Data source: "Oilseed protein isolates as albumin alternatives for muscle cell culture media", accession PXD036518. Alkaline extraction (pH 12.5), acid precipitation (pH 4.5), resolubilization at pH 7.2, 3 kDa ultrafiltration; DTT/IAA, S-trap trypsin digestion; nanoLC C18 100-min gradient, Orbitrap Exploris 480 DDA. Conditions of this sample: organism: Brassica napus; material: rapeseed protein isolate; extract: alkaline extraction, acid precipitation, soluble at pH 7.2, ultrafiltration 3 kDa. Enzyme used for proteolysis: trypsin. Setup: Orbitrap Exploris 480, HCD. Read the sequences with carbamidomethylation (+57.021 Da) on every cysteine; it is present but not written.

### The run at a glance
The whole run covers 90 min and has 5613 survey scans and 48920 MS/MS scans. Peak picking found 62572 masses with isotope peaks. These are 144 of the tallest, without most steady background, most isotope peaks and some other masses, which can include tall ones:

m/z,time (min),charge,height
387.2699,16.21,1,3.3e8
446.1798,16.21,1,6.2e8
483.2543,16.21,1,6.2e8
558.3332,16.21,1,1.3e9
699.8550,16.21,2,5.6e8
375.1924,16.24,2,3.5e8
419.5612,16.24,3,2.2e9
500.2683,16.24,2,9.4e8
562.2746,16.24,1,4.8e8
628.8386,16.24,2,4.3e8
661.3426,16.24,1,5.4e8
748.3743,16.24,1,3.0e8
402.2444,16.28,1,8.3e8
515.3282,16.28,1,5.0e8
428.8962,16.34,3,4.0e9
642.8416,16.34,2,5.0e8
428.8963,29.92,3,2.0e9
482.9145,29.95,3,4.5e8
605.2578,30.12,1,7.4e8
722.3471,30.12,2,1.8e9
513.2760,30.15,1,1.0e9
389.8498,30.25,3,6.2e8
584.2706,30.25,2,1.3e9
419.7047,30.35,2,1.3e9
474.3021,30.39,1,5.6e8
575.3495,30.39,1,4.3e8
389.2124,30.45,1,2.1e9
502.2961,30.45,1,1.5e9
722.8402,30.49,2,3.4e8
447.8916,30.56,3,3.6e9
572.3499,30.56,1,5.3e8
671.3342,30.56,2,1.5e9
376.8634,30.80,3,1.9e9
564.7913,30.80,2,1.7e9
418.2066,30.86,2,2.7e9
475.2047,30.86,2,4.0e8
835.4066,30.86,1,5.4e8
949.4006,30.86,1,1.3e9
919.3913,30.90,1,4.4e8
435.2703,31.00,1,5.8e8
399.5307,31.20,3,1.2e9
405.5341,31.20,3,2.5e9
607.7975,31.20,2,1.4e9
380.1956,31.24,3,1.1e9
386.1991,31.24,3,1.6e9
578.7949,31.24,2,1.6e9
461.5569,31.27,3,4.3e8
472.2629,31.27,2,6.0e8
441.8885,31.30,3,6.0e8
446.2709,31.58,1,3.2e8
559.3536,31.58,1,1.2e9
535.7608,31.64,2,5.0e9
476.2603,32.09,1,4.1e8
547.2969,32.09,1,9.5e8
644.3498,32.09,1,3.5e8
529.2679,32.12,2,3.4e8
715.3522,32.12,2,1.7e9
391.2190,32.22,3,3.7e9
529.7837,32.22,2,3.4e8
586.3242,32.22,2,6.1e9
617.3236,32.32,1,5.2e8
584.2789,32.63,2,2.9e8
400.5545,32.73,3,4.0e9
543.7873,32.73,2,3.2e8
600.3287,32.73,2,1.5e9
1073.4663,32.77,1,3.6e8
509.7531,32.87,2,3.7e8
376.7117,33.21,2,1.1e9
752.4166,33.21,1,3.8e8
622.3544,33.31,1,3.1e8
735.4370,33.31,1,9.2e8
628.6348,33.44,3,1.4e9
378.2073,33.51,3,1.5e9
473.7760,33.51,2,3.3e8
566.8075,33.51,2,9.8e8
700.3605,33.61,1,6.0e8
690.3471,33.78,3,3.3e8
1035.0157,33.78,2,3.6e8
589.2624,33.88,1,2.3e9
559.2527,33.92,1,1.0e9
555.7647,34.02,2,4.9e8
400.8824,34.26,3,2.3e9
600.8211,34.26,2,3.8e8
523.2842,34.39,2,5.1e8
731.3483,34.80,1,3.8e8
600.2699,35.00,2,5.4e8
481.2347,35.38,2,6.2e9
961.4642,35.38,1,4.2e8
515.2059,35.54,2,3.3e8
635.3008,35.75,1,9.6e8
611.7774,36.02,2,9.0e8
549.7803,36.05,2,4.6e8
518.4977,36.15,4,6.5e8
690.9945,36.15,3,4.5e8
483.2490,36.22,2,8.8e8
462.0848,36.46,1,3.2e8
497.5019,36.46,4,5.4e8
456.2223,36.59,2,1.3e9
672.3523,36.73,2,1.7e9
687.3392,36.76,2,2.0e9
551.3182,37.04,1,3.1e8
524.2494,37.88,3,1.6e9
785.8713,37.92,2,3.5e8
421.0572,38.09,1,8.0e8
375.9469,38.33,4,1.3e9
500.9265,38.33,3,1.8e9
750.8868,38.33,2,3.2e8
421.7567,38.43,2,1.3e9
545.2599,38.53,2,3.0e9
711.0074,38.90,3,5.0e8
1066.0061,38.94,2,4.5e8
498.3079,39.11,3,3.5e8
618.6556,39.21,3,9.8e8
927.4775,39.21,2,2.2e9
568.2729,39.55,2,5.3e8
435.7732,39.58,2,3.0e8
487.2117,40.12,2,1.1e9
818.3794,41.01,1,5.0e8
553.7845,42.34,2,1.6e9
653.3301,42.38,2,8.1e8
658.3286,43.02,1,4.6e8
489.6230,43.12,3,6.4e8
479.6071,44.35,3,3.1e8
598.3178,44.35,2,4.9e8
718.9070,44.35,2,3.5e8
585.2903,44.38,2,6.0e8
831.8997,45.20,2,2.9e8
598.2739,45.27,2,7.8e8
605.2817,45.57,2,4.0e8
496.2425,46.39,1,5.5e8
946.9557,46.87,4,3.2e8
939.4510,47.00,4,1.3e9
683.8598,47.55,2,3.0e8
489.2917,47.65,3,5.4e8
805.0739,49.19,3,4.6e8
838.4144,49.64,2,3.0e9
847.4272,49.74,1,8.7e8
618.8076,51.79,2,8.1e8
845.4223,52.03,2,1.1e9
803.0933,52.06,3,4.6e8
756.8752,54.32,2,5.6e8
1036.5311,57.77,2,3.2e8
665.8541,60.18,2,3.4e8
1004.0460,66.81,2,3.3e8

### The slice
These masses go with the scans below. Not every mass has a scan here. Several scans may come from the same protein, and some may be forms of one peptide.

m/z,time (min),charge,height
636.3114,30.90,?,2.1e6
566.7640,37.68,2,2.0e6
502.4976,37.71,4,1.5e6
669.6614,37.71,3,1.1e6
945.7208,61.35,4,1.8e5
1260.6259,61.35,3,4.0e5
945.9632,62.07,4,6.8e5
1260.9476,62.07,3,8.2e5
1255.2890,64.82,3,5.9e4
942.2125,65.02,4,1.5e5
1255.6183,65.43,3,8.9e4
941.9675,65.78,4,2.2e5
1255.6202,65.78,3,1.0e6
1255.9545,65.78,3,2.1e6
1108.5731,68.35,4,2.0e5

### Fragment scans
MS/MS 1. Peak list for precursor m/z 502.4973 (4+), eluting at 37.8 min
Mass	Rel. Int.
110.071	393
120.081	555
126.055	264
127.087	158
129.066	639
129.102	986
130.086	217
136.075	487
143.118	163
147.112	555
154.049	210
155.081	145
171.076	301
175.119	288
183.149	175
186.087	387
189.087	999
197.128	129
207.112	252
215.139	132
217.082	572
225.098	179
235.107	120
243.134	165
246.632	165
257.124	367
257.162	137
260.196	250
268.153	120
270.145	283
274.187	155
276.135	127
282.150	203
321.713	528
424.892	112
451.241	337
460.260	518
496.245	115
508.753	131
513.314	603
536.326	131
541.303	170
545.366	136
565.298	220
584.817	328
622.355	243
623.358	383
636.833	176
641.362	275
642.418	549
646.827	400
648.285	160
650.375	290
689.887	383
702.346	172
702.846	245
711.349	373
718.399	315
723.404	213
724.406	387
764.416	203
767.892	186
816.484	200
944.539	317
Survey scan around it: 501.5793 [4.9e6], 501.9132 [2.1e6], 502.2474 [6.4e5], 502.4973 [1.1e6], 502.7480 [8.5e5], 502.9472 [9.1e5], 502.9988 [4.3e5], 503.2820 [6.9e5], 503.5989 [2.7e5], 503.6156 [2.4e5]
Peak annotations:
| m/z | ion |
|---|---|
| 175.119 | y1 |
| 513.314 | y4 |
| 257.162 | y4^2 |
| 650.375 | y5 |
| 764.416 | y6 |
| 451.241 | y7^2 |
| 508.753 | y8^2 |
| 565.298 | y9^2 |
| 646.827 | y10^2 |
| 711.349 | y11^2 |
| 767.892 | y12^2 |
| 217.082 | b2 |
| 702.346 | y11-H2O^2 |
| 189.087 | a2 |
| 257.124 | int(AGQ) |
| 110.071 | imm H |
| 136.075 | imm Y |
| 702.846 | y11-H2O^2 M+1 |
Sequences that fit:
  SEAGQIEYLDHNHPQIR (prob. 99%)

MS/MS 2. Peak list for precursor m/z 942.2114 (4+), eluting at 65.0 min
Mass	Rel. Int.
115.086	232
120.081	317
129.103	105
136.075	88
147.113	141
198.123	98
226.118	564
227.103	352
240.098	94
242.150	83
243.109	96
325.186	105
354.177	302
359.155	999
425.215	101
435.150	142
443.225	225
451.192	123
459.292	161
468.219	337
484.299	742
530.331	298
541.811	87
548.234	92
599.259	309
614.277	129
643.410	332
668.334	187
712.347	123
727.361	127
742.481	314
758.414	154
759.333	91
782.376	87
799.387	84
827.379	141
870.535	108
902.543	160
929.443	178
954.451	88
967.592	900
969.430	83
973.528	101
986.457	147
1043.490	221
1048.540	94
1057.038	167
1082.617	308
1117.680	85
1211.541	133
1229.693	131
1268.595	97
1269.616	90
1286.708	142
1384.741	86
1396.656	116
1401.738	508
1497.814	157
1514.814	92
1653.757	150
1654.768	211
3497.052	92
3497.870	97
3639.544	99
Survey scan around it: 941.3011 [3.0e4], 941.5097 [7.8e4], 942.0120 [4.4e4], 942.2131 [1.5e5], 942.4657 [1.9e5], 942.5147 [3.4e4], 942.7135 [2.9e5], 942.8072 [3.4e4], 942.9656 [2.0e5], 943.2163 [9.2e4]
Peak annotations:
| m/z | ion |
|---|---|
| 147.113 | y1 |
| 459.292 | y4 |
| 530.331 | y5 |
| 643.410 | y6 |
| 742.481 | y7 |
| 870.535 | y8 |
| 967.592 | y9 |
| 484.299 | y9^2 |
| 1082.617 | y10 |
| 541.811 | y10^2 |
| 1229.693 | y11 |
| 1286.708 | y12 |
| 1401.738 | y13 |
| 1514.814 | y14 |
| 1057.038 | y19^2 |
| 242.150 | b3 |
| 443.225 | b5 |
| 668.334 | b7 |
| 782.376 | b9 |
| 929.443 | b10 |
| 986.457 | b11 |
| 1043.490 | b12 |
| 1268.595 | b14 |
| 1396.656 | b15 |
| 1653.757 | b17 |
| 129.103 | y1-H2O |
| 1048.540 | y19-NH3^2 |
| 425.215 | b5-H2O |
| 969.430 | b11-NH3 |
| 198.123 | int(PQ-CO) |
| 226.118 | int(PQ) |
| 227.103 | int(Q[+0.9840]P) |
| 243.109 | int(QN) |
| 325.186 | int(PQV) |
| 354.177 | int(PQQ) |
| 435.150 | int(N[+0.9840]GFD) |
| 468.219 | int(PQQN) |
| 599.259 | int(PQQNM) |
| 712.347 | int(PQQNML) |
| 120.081 | imm F |
| 1654.768 | b17 M+1 |
Sequences that fit:
  LAGSNPQGGFGGPQQQQ[+0.9840]PQQNMLN[+0.9840]GFDPQVLAQALK (prob. 55%)
  LAGSNPQGGFGGPQQQ[+0.9840]QPQQNMLN[+0.9840]GFDPQVLAQALK (prob. 35%)
The site of the modification is ambiguous.

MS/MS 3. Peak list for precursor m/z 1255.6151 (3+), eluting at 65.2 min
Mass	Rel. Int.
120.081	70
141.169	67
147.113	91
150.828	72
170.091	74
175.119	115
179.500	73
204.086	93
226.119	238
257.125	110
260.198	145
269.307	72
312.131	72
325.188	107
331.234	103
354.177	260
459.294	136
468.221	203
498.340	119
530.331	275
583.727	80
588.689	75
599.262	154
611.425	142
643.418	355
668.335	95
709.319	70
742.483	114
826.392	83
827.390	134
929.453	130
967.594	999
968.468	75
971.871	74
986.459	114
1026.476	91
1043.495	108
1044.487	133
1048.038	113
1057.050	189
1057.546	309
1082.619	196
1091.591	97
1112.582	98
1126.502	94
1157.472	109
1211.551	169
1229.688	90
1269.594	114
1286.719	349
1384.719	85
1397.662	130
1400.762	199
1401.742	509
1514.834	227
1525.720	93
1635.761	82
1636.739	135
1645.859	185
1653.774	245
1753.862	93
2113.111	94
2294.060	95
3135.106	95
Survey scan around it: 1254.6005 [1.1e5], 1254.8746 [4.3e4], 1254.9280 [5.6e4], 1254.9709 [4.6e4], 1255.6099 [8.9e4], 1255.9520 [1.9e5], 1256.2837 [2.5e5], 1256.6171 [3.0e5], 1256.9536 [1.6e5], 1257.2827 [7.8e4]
Peak annotations:
| m/z | ion |
|---|---|
| 147.113 | y1 |
| 260.198 | y2 |
| 331.234 | y3 |
| 459.294 | y4 |
| 530.331 | y5 |
| 643.418 | y6 |
| 742.483 | y7 |
| 967.594 | y9 |
| 1082.619 | y10 |
| 1229.688 | y11 |
| 1286.719 | y12 |
| 1401.742 | y13 |
| 1514.834 | y14 |
| 1645.859 | y15 |
| 2113.111 | y19 |
| 1057.050 | y19^2 |
| 668.335 | b7 |
| 929.453 | b10 |
| 986.459 | b11 |
| 1043.495 | b12 |
| 1384.719 | y13-NH3 |
| 1048.038 | y19-H2O^2 |
| 1753.862 | y33-NH3^2 |
| 968.468 | b11-H2O |
| 1026.476 | b12-NH3 |
| 1635.761 | b17-NH3 |
| 226.119 | int(PQ) |
| 257.125 | int(QQ) |
| 325.188 | int(PQV) |
| 354.177 | int(PQQ) |
| 468.221 | int(PQQN) |
| 599.262 | int(PQQNM) |
| 120.081 | imm F |
| 1057.546 | y19^2 M+1 |
Sequences that fit:
  LAGSNPQGGFGGPQQQQPQQNMLN[+0.9840]GFDPQVLAQALK (prob. 95%)

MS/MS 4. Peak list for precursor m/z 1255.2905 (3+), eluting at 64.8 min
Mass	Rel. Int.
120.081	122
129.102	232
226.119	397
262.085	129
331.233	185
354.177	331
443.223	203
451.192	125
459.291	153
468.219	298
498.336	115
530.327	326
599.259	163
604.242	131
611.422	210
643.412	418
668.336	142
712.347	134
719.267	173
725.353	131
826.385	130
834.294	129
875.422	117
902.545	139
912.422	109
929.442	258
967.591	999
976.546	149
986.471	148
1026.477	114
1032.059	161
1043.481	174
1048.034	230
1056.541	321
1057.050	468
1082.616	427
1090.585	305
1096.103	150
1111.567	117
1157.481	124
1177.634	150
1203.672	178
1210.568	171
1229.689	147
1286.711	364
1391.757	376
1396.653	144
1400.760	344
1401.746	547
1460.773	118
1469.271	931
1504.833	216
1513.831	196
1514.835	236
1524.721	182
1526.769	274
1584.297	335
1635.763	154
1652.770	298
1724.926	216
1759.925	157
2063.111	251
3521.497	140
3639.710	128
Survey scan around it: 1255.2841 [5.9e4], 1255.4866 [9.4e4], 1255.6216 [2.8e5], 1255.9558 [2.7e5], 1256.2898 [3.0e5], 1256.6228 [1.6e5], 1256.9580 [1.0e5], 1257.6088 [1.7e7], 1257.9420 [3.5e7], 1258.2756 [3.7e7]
Compared with scan 3, the neutral mass is about 0.97 Da lighter. The peaks in common include that scan's y3, y4, y5, y6, y9, y10, y11 and y12. Moved by the same mass, divided by the ion's charge: scan 3's y13 to 1400.760, y14 to 1513.831, y19^2 to 1056.541.
Peak annotations:
| m/z | ion |
|---|---|
| 331.233 | y3 |
| 459.291 | y4 |
| 530.327 | y5 |
| 643.412 | y6 |
| 967.591 | y9 |
| 1082.616 | y10 |
| 1229.689 | y11 |
| 1286.711 | y12 |
| 1400.760 | y13 |
| 1513.831 | y14 |
| 1056.541 | y19^2 |
| 443.223 | b5 |
| 668.336 | b7 |
| 725.353 | b8 |
| 929.442 | b10 |
| 986.471 | b11 |
| 1043.481 | b12 |
| 1396.653 | b15 |
| 1524.721 | b16 |
| 1652.770 | b17 |
| 129.102 | y1-H2O |
| 1048.034 | y19-NH3^2 |
| 1111.567 | y20-H2O^2 |
| 912.422 | b10-NH3 |
| 1635.763 | b17-NH3 |
| 226.119 | int(PQ) |
| 354.177 | int(PQQ) |
| 468.219 | int(PQQN) |
| 599.259 | int(PQQNM) |
| 712.347 | int(PQQNML) |
| 120.081 | imm F |
| 1057.050 | y19^2 M+1 |
| 1514.835 | y14 M+1 |
Sequences that fit:
  LAGSNPQGGFGGPQQQQPQQNMLNGFDPQVLAQALK (prob. 99%)

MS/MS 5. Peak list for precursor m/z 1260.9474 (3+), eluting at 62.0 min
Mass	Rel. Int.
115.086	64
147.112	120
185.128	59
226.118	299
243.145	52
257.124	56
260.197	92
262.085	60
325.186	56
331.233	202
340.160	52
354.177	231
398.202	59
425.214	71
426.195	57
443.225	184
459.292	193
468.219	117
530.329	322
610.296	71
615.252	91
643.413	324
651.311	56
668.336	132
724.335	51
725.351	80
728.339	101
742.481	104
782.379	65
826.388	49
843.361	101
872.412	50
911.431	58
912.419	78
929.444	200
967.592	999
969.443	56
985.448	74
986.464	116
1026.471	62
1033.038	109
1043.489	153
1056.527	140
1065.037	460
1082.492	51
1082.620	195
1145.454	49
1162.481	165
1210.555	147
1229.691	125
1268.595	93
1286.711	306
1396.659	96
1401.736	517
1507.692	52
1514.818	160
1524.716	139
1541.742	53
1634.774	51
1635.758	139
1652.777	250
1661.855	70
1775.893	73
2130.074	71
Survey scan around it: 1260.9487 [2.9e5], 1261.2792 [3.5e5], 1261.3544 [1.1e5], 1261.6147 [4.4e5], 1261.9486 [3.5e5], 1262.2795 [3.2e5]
Against scan 3, the neutral mass is about 16.00 Da heavier. The peaks in common include that scan's y6, y7, y9, y10, y11, y12, y13 and y14. Shifted by that mass, divided by the ion's charge: scan 3's y15 to 1661.855, y19^2 to 1065.037.
Peak annotations:
| m/z | ion |
|---|---|
| 147.112 | y1 |
| 260.197 | y2 |
| 331.233 | y3 |
| 459.292 | y4 |
| 530.329 | y5 |
| 643.413 | y6 |
| 742.481 | y7 |
| 967.592 | y9 |
| 1082.620 | y10 |
| 1229.691 | y11 |
| 1286.711 | y12 |
| 1401.736 | y13 |
| 1514.818 | y14 |
| 1661.855 | y15 |
| 1775.893 | y16 |
| 1065.037 | y19^2 |
| 185.128 | b2 |
| 443.225 | b5 |
| 668.336 | b7 |
| 725.351 | b8 |
| 782.379 | b9 |
| 929.444 | b10 |
| 986.464 | b11 |
| 1043.489 | b12 |
| 1268.595 | b14 |
| 1396.659 | b15 |
| 1524.716 | b16 |
| 1652.777 | b17 |
| 1033.038 | y19-CH4SO^2 |
| 1056.527 | y19-NH3^2 |
| 425.214 | b5-H2O |
| 426.195 | b5-NH3 |
| 651.311 | b7-NH3 |
| 911.431 | b10-H2O |
| 912.419 | b10-NH3 |
| 969.443 | b11-NH3 |
| 1026.471 | b12-NH3 |
| 1507.692 | b16-NH3 |
| 1634.774 | b17-H2O |
| 1635.758 | b17-NH3 |
| 226.118 | int(PQ) |
| 257.124 | int(QQ) |
| 262.085 | int(NM[+15.9949]) |
| 325.186 | int(PQV) |
| 340.160 | int(NPQ) |
| 354.177 | int(PQQ) |
| 468.219 | int(PQQN) |
| 610.296 | int(PQQQQ) |
| 615.252 | int(PQQNM[+15.9949]) |
| 728.339 | int(PQQNM[+15.9949]L) |
Sequences that fit:
  LAGSNPQGGFGGPQQQQPQQNM[+15.9949]LN[+0.9840]GFDPQVLAQALK (prob. 99%)

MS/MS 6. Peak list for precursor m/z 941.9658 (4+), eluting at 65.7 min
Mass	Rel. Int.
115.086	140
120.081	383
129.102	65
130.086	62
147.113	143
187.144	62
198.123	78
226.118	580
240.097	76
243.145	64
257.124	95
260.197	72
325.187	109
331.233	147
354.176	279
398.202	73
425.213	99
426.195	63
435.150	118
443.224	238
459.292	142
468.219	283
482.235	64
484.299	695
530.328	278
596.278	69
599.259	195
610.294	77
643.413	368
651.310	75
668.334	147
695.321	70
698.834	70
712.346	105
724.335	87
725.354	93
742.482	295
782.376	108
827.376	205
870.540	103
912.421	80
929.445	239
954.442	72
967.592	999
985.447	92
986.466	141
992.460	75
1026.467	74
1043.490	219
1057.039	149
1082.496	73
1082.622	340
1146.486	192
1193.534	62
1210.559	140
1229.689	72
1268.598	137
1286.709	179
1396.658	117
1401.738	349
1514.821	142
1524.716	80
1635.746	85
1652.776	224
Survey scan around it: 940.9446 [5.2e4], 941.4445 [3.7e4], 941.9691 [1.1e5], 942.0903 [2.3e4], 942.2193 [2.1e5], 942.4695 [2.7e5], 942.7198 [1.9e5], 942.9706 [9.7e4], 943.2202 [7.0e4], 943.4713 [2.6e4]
Same neutral mass as scan 3, at another charge and at about the same time. The peaks in common include scan 3's y7, y9, y10, y11, y12, y13, y14 and y19^2.
Peak annotations:
| m/z | ion |
|---|---|
| 147.113 | y1 |
| 260.197 | y2 |
| 331.233 | y3 |
| 459.292 | y4 |
| 530.328 | y5 |
| 643.413 | y6 |
| 742.482 | y7 |
| 870.540 | y8 |
| 967.592 | y9 |
| 484.299 | y9^2 |
| 1082.622 | y10 |
| 1229.689 | y11 |
| 1286.709 | y12 |
| 1401.738 | y13 |
| 1514.821 | y14 |
| 1057.039 | y19^2 |
| 443.224 | b5 |
| 668.334 | b7 |
| 725.354 | b8 |
| 782.376 | b9 |
| 929.445 | b10 |
| 986.466 | b11 |
| 1043.490 | b12 |
| 1268.598 | b14 |
| 1396.658 | b15 |
| 1524.716 | b16 |
| 1652.776 | b17 |
| 129.102 | y1-H2O |
| 130.086 | y1-NH3 |
| 425.213 | b5-H2O |
| 426.195 | b5-NH3 |
| 651.310 | b7-NH3 |
| 912.421 | b10-NH3 |
| 1026.467 | b12-NH3 |
| 1635.746 | b17-NH3 |
| 198.123 | int(PQ-CO) |
| 226.118 | int(PQ) |
| 257.124 | int(QQ) |
| 325.187 | int(PQV) |
| 354.176 | int(PQQ) |
| 435.150 | int(N[+0.9840]GFD) |
| 468.219 | int(PQQN) |
| 482.235 | int(PQQQ) |
| 599.259 | int(PQQNM) |
| 610.294 | int(PQQQQ) |
| 712.346 | int(PQQNML) |
| 120.081 | imm F |
Sequences that fit:
  LAGSNPQGGFGGPQQQQPQQNMLN[+0.9840]GFDPQVLAQALK (prob. 90%)

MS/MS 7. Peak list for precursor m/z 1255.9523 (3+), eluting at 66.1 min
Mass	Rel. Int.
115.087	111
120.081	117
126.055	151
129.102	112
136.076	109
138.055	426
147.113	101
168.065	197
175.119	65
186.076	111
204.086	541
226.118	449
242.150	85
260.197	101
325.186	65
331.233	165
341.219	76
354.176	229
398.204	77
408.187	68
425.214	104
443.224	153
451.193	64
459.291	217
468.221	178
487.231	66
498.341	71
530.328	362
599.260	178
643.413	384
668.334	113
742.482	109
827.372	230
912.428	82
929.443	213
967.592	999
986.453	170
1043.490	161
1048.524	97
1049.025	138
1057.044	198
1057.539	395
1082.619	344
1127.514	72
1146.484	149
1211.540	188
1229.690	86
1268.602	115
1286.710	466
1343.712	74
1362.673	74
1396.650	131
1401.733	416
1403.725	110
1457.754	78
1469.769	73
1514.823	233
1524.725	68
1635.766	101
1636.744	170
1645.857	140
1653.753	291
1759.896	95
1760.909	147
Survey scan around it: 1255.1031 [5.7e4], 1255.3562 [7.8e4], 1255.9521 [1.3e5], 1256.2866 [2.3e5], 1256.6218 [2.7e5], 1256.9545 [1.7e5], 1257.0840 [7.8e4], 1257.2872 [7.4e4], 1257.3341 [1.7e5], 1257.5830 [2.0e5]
Peak annotations:
| m/z | ion |
|---|---|
| 147.113 | y1 |
| 260.197 | y2 |
| 331.233 | y3 |
| 459.291 | y4 |
| 530.328 | y5 |
| 643.413 | y6 |
| 742.482 | y7 |
| 967.592 | y9 |
| 1082.619 | y10 |
| 1229.690 | y11 |
| 1286.710 | y12 |
| 1401.733 | y13 |
| 1514.823 | y14 |
| 1645.857 | y15 |
| 1759.896 | y16 |
| 1057.044 | y19^2 |
| 242.150 | b3 |
| 443.224 | b5 |
| 668.334 | b7 |
| 929.443 | b10 |
| 1043.490 | b12 |
| 1268.602 | b14 |
| 1396.650 | b15 |
| 1524.725 | b16 |
| 129.102 | y1-H2O |
| 1048.524 | y19-NH3^2 |
| 425.214 | b5-H2O |
| 912.428 | b10-NH3 |
| 226.118 | int(PQ) |
| 325.186 | int(PQV) |
| 341.219 | int(QVL) |
| 354.176 | int(PQQ) |
| 468.221 | int(PQQN) |
| 487.231 | int(QNML) |
| 599.260 | int(PQQNM) |
| 120.081 | imm F |
| 1049.025 | y19-NH3^2 M+1 |
| 1057.539 | y19^2 M+1 |
| 1760.909 | y16 M+1 |
Sequences that fit:
  LAGSNPQGGFGGPQQQQPQQNMLN[+0.9840]GFDPQVLAQALK selected as M+1 (prob. 40%)
  LAGSNPQGGFGGPQQQQ[+0.9840]PQQNMLN[+0.9840]GFDPQVLAQALK (prob. 35%)
  LAGSNPQGGFGGPQQQ[+0.9840]QPQQNMLN[+0.9840]GFDPQVLAQALK (prob. 10%)

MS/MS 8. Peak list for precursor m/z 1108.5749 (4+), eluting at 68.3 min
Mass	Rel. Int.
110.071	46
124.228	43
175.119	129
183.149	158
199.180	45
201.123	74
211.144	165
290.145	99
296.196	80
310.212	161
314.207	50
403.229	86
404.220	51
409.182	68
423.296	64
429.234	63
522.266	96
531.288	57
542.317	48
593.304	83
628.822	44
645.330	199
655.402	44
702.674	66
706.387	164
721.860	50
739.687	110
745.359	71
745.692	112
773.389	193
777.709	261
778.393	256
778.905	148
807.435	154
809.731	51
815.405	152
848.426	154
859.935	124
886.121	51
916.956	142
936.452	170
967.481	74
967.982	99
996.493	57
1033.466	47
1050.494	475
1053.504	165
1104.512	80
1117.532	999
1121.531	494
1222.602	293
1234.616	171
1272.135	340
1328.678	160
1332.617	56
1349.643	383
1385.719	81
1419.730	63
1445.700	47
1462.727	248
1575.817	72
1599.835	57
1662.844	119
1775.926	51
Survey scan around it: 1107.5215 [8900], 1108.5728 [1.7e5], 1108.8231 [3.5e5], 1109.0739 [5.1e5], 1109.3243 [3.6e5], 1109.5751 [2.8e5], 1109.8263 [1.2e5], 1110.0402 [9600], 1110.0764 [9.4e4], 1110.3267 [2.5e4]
Peak annotations:
| m/z | ion |
|---|---|
| 175.119 | y1 |
| 290.145 | y2 |
| 403.229 | y3 |
| 531.288 | y4 |
| 645.330 | y5 |
| 773.389 | y6 |
| 936.452 | y7 |
| 1050.494 | y8 |
| 1121.531 | y9 |
| 1234.616 | y10 |
| 1349.643 | y11 |
| 1462.727 | y12 |
| 1575.817 | y13 |
| 1662.844 | y14 |
| 1775.926 | y15 |
| 409.182 | b4 |
| 522.266 | b5 |
| 593.304 | b6 |
| 706.387 | b7 |
| 807.435 | b8 |
| 404.220 | b8^2 |
| 628.822 | b13^2 |
| 721.860 | b14^2 |
| 859.935 | b16^2 |
| 916.956 | b17^2 |
| 967.481 | b18^2 |
| 1053.504 | b20^2 |
| 702.674 | b20^3 |
| 1117.532 | b21^2 |
| 745.359 | b21^3 |
| 777.709 | b22^3 |
| 1222.602 | b23^2 |
| 815.405 | b23^3 |
| 1272.135 | b24^2 |
| 848.426 | b24^3 |
| 1328.678 | b25^2 |
| 886.121 | b25^3 |
| 1419.730 | b39^3 |
| 1033.466 | y8-NH3 |
| 1104.512 | y9-NH3 |
| 1332.617 | y11-NH3 |
| 1445.700 | y12-NH3 |
| 183.149 | int(PL-CO) |
| 201.123 | int(IS) |
| 211.144 | int(PL) |
| 296.196 | int(IIS-H2O) |
| 310.212 | int(PLV) |
| 314.207 | int(IIS) |
| 423.296 | int(PLVI) |
| 429.234 | int(SLLD) |
| 110.071 | imm H |
| 745.692 | b21^3 M+1 |
| 967.982 | b18^2 M+1 |
Sequences that fit:
  HGDVIAITPGSAHWIYNTGDQPLVIISLLDIANYQNQLDR (prob. 99%)

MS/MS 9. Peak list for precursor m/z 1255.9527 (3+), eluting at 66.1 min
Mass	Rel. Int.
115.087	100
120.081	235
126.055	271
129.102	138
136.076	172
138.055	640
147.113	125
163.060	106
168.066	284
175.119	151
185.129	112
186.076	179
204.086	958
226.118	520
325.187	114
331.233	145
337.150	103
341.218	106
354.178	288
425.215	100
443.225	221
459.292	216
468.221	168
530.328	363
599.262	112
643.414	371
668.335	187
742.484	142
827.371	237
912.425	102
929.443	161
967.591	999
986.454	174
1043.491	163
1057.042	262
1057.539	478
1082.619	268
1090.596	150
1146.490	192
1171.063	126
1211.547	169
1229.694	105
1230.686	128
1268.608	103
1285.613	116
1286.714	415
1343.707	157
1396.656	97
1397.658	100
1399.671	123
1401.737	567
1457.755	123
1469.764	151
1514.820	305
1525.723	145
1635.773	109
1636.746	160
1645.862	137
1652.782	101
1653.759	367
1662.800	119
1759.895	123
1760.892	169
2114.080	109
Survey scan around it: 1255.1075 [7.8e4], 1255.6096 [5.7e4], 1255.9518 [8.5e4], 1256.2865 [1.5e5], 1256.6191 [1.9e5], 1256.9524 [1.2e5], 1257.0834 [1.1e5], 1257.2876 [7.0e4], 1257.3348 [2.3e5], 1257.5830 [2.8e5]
Peak annotations:
| m/z | ion |
|---|---|
| 147.113 | y1 |
| 331.233 | y3 |
| 459.292 | y4 |
| 530.328 | y5 |
| 643.414 | y6 |
| 742.484 | y7 |
| 967.591 | y9 |
| 1082.619 | y10 |
| 1229.694 | y11 |
| 1286.714 | y12 |
| 1401.737 | y13 |
| 1514.820 | y14 |
| 1645.862 | y15 |
| 1759.895 | y16 |
| 1057.042 | y19^2 |
| 185.129 | b2 |
| 443.225 | b5 |
| 668.335 | b7 |
| 929.443 | b10 |
| 1043.491 | b12 |
| 1268.608 | b14 |
| 1396.656 | b15 |
| 1652.782 | b17 |
| 129.102 | y1-H2O |
| 425.215 | b5-H2O |
| 912.425 | b10-NH3 |
| 1635.773 | b17-NH3 |
| 226.118 | int(PQ) |
| 325.187 | int(PQV) |
| 341.218 | int(QVL) |
| 354.178 | int(PQQ) |
| 468.221 | int(PQQN) |
| 599.262 | int(PQQNM) |
| 120.081 | imm F |
| 1057.539 | y19^2 M+1 |
| 1397.658 | b15 M+1 |
| 1760.892 | y16 M+1 |
Sequences that fit:
  LAGSNPQGGFGGPQQQQPQQNMLN[+0.9840]GFDPQVLAQALK selected as M+1 (prob. 60%)
  LAGSNPQGGFGGPQQQQPQQN[+0.9840]MLN[+0.9840]GFDPQVLAQALK (prob. 10%)
  LAGSNPQGGFGGPQQQ[+0.9840]QPQQNMLN[+0.9840]GFDPQVLAQALK (prob. 5%)
  LAGSNPQGGFGGPQQQQ[+0.9840]PQQNMLN[+0.9840]GFDPQVLAQALK (prob. 5%)

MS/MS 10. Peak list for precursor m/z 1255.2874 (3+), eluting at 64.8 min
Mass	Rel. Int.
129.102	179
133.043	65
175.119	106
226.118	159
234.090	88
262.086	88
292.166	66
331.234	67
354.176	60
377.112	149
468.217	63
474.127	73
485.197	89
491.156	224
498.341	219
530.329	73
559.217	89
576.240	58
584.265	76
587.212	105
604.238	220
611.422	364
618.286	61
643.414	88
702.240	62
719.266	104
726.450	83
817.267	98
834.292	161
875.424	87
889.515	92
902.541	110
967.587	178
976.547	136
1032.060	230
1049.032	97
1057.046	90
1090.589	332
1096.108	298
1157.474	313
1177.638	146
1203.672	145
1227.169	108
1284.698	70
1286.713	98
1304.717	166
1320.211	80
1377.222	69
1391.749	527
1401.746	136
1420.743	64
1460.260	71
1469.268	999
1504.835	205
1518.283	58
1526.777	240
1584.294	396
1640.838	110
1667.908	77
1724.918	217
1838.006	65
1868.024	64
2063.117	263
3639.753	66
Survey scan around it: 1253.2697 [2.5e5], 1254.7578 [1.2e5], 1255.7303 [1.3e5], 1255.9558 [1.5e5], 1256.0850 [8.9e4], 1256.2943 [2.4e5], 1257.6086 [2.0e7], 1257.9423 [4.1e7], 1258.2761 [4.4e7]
The same precursor as scan 4 and at about the same time. The peaks in common include scan 4's y3, y5, y6, y9 and y12.
Peak annotations:
| m/z | ion |
|---|---|
| 331.234 | y3 |
| 530.329 | y5 |
| 643.414 | y6 |
| 967.587 | y9 |
| 1286.713 | y12 |
| 129.102 | y1-H2O |
Sequences that fit:
  LAGSNPQGGFGGPQQQQPQQNMLNGFDPQVLAQALK (prob. 60%)

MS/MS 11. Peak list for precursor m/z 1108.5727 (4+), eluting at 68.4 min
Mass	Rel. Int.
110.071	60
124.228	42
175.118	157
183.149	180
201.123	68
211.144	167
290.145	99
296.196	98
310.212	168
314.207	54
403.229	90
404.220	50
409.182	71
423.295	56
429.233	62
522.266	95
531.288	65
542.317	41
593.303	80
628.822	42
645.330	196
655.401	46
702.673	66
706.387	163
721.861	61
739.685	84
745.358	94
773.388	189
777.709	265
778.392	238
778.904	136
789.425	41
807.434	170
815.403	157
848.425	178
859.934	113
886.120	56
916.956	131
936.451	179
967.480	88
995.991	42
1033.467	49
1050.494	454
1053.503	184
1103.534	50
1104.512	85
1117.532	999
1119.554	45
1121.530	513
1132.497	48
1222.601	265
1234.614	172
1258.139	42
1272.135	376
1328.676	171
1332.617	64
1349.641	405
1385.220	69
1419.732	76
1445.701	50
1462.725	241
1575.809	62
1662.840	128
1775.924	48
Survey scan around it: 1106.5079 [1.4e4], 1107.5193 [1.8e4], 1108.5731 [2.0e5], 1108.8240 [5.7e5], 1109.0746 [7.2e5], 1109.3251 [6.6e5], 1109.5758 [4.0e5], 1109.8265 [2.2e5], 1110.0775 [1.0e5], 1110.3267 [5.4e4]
Same precursor as scan 8 and at about the same time. The peaks in common include scan 8's y8, y9, y10, y11, y12, y13, y14 and y15.
Peak annotations:
| m/z | ion |
|---|---|
| 175.118 | y1 |
| 290.145 | y2 |
| 403.229 | y3 |
| 531.288 | y4 |
| 645.330 | y5 |
| 773.388 | y6 |
| 936.451 | y7 |
| 1050.494 | y8 |
| 1121.530 | y9 |
| 1234.614 | y10 |
| 1349.641 | y11 |
| 1462.725 | y12 |
| 1575.809 | y13 |
| 1662.840 | y14 |
| 1775.924 | y15 |
| 409.182 | b4 |
| 522.266 | b5 |
| 593.303 | b6 |
| 706.387 | b7 |
| 807.434 | b8 |
| 404.220 | b8^2 |
| 628.822 | b13^2 |
| 721.861 | b14^2 |
| 859.934 | b16^2 |
| 916.956 | b17^2 |
| 967.480 | b18^2 |
| 995.991 | b19^2 |
| 1053.503 | b20^2 |
| 702.673 | b20^3 |
| 1117.532 | b21^2 |
| 745.358 | b21^3 |
| 777.709 | b22^3 |
| 1222.601 | b23^2 |
| 815.403 | b23^3 |
| 1272.135 | b24^2 |
| 848.425 | b24^3 |
| 1328.676 | b25^2 |
| 886.120 | b25^3 |
| 1385.220 | b26^2 |
| 1419.732 | b39^3 |
| 1033.467 | y8-NH3 |
| 1104.512 | y9-NH3 |
| 1332.617 | y11-NH3 |
| 1445.701 | y12-NH3 |
| 789.425 | b8-H2O |
| 183.149 | int(PL-CO) |
| 201.123 | int(IS) |
| 211.144 | int(PL) |
| 296.196 | int(IIS-H2O) |
| 310.212 | int(PLV) |
| 314.207 | int(IIS) |
| 423.295 | int(PLVI) |
| 429.233 | int(SLLD) |
| 110.071 | imm H |
Sequences that fit:
  HGDVIAITPGSAHWIYNTGDQPLVIISLLDIANYQNQLDR (prob. 99%)

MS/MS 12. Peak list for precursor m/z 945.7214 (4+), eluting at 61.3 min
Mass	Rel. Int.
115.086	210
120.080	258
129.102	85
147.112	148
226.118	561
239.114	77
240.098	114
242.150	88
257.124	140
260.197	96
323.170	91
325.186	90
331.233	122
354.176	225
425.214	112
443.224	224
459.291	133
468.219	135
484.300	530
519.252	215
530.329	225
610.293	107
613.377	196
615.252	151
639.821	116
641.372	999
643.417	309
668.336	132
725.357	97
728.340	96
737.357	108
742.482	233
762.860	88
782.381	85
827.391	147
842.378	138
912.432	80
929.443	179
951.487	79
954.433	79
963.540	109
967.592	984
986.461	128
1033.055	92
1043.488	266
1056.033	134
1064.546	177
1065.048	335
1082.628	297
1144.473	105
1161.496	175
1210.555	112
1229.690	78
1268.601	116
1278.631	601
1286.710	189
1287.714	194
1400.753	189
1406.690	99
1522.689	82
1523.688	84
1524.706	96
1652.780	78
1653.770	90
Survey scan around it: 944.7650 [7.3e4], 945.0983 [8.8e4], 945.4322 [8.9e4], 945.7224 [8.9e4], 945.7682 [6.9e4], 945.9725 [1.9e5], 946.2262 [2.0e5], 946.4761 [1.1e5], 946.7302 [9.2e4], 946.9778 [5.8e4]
Compared with scan 5, this peptide measures about 0.96 Da lighter. Shared peaks include scan 5's y4, y5, y6, y7, y9, y10, y11 and y12. Moved by the same mass, divided by the ion's charge: scan 5's y13 to 1400.753, y19^2 to 1064.546.
Peak annotations:
| m/z | ion |
|---|---|
| 147.112 | y1 |
| 260.197 | y2 |
| 331.233 | y3 |
| 459.291 | y4 |
| 530.329 | y5 |
| 643.417 | y6 |
| 742.482 | y7 |
| 967.592 | y9 |
| 484.300 | y9^2 |
| 1082.628 | y10 |
| 1229.690 | y11 |
| 1286.710 | y12 |
| 1400.753 | y13 |
| 1064.546 | y19^2 |
| 242.150 | b3 |
| 443.224 | b5 |
| 668.336 | b7 |
| 725.357 | b8 |
| 782.381 | b9 |
| 929.443 | b10 |
| 986.461 | b11 |
| 1043.488 | b12 |
| 1268.601 | b14 |
| 1524.706 | b16 |
| 1652.780 | b17 |
| 129.102 | y1-H2O |
| 1056.033 | y19-NH3^2 |
| 425.214 | b5-H2O |
| 226.118 | int(PQ) |
| 257.124 | int(QQ) |
| 325.186 | int(PQV) |
| 354.176 | int(PQQ) |
| 468.219 | int(PQQN) |
| 610.293 | int(PQQQQ) |
| 615.252 | int(PQQNM[+15.9949]) |
| 728.340 | int(PQQNM[+15.9949]L) |
| 120.080 | imm F |
| 1065.048 | y19^2 M+1 |
| 1287.714 | y12 M+1 |
| 1653.770 | b17 M+1 |
Sequences that fit:
  LAGSNPQGGFGGPQQQQPQQNM[+15.9949]LNGFDPQVLAQALK (prob. 99%)

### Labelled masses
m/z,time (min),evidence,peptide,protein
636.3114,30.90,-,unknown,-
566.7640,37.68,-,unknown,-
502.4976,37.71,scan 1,SEAGQIEYLDHNHPQIR,11S globulin (A0A078FMU9)
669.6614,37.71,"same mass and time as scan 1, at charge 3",SEAGQIEYLDHNHPQIR,11S globulin (A0A078FMU9)
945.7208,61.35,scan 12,LAGSNPQGGFGGPQQQQPQQNM[+15.9949]LNGFDPQVLAQALK,11S globulin (A0A078FMU9)
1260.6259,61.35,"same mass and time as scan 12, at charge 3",LAGSNPQGGFGGPQQQQPQQNM[+15.9949]LNGFDPQVLAQALK,11S globulin (A0A078FMU9)
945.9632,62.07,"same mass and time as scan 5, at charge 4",LAGSNPQGGFGGPQQQQPQQNM[+15.9949]LN[+0.9840]GFDPQVLAQALK,11S globulin (A0A078FMU9)
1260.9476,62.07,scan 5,LAGSNPQGGFGGPQQQQPQQNM[+15.9949]LN[+0.9840]GFDPQVLAQALK,11S globulin (A0A078FMU9)
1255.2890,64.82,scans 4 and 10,LAGSNPQGGFGGPQQQQPQQNMLNGFDPQVLAQALK,11S globulin (A0A078FMU9)
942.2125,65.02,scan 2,LAGSNPQGGFGGPQQQQ[+0.9840]PQQNMLN[+0.9840]GFDPQVLAQALK (site uncertain),11S globulin (A0A078FMU9)
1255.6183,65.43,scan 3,LAGSNPQGGFGGPQQQQPQQNMLN[+0.9840]GFDPQVLAQALK,11S globulin (A0A078FMU9)
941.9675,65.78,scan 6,LAGSNPQGGFGGPQQQQPQQNMLN[+0.9840]GFDPQVLAQALK,11S globulin (A0A078FMU9)
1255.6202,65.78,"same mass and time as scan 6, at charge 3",LAGSNPQGGFGGPQQQQPQQNMLN[+0.9840]GFDPQVLAQALK,11S globulin (A0A078FMU9)
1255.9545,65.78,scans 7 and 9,LAGSNPQGGFGGPQQQQPQQNMLN[+0.9840]GFDPQVLAQALK selected as M+1 (uncertain),"11S globulin (A0A078FMU9), if the peptide is right"
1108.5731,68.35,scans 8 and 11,HGDVIAITPGSAHWIYNTGDQPLVIISLLDIANYQNQLDR,11S globulin (A0A078FMU9)

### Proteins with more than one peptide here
- Scans 1, 2, 3, 4, 5, 6, 7, 8, 11 and 12: 3 peptides of 11S globulin (BnaA08g13680D, A0A078FMU9). These scans cover residues 53-69, 168-207 and 214-249 of its 493 residues. Scans 9 and 10 may belong here too.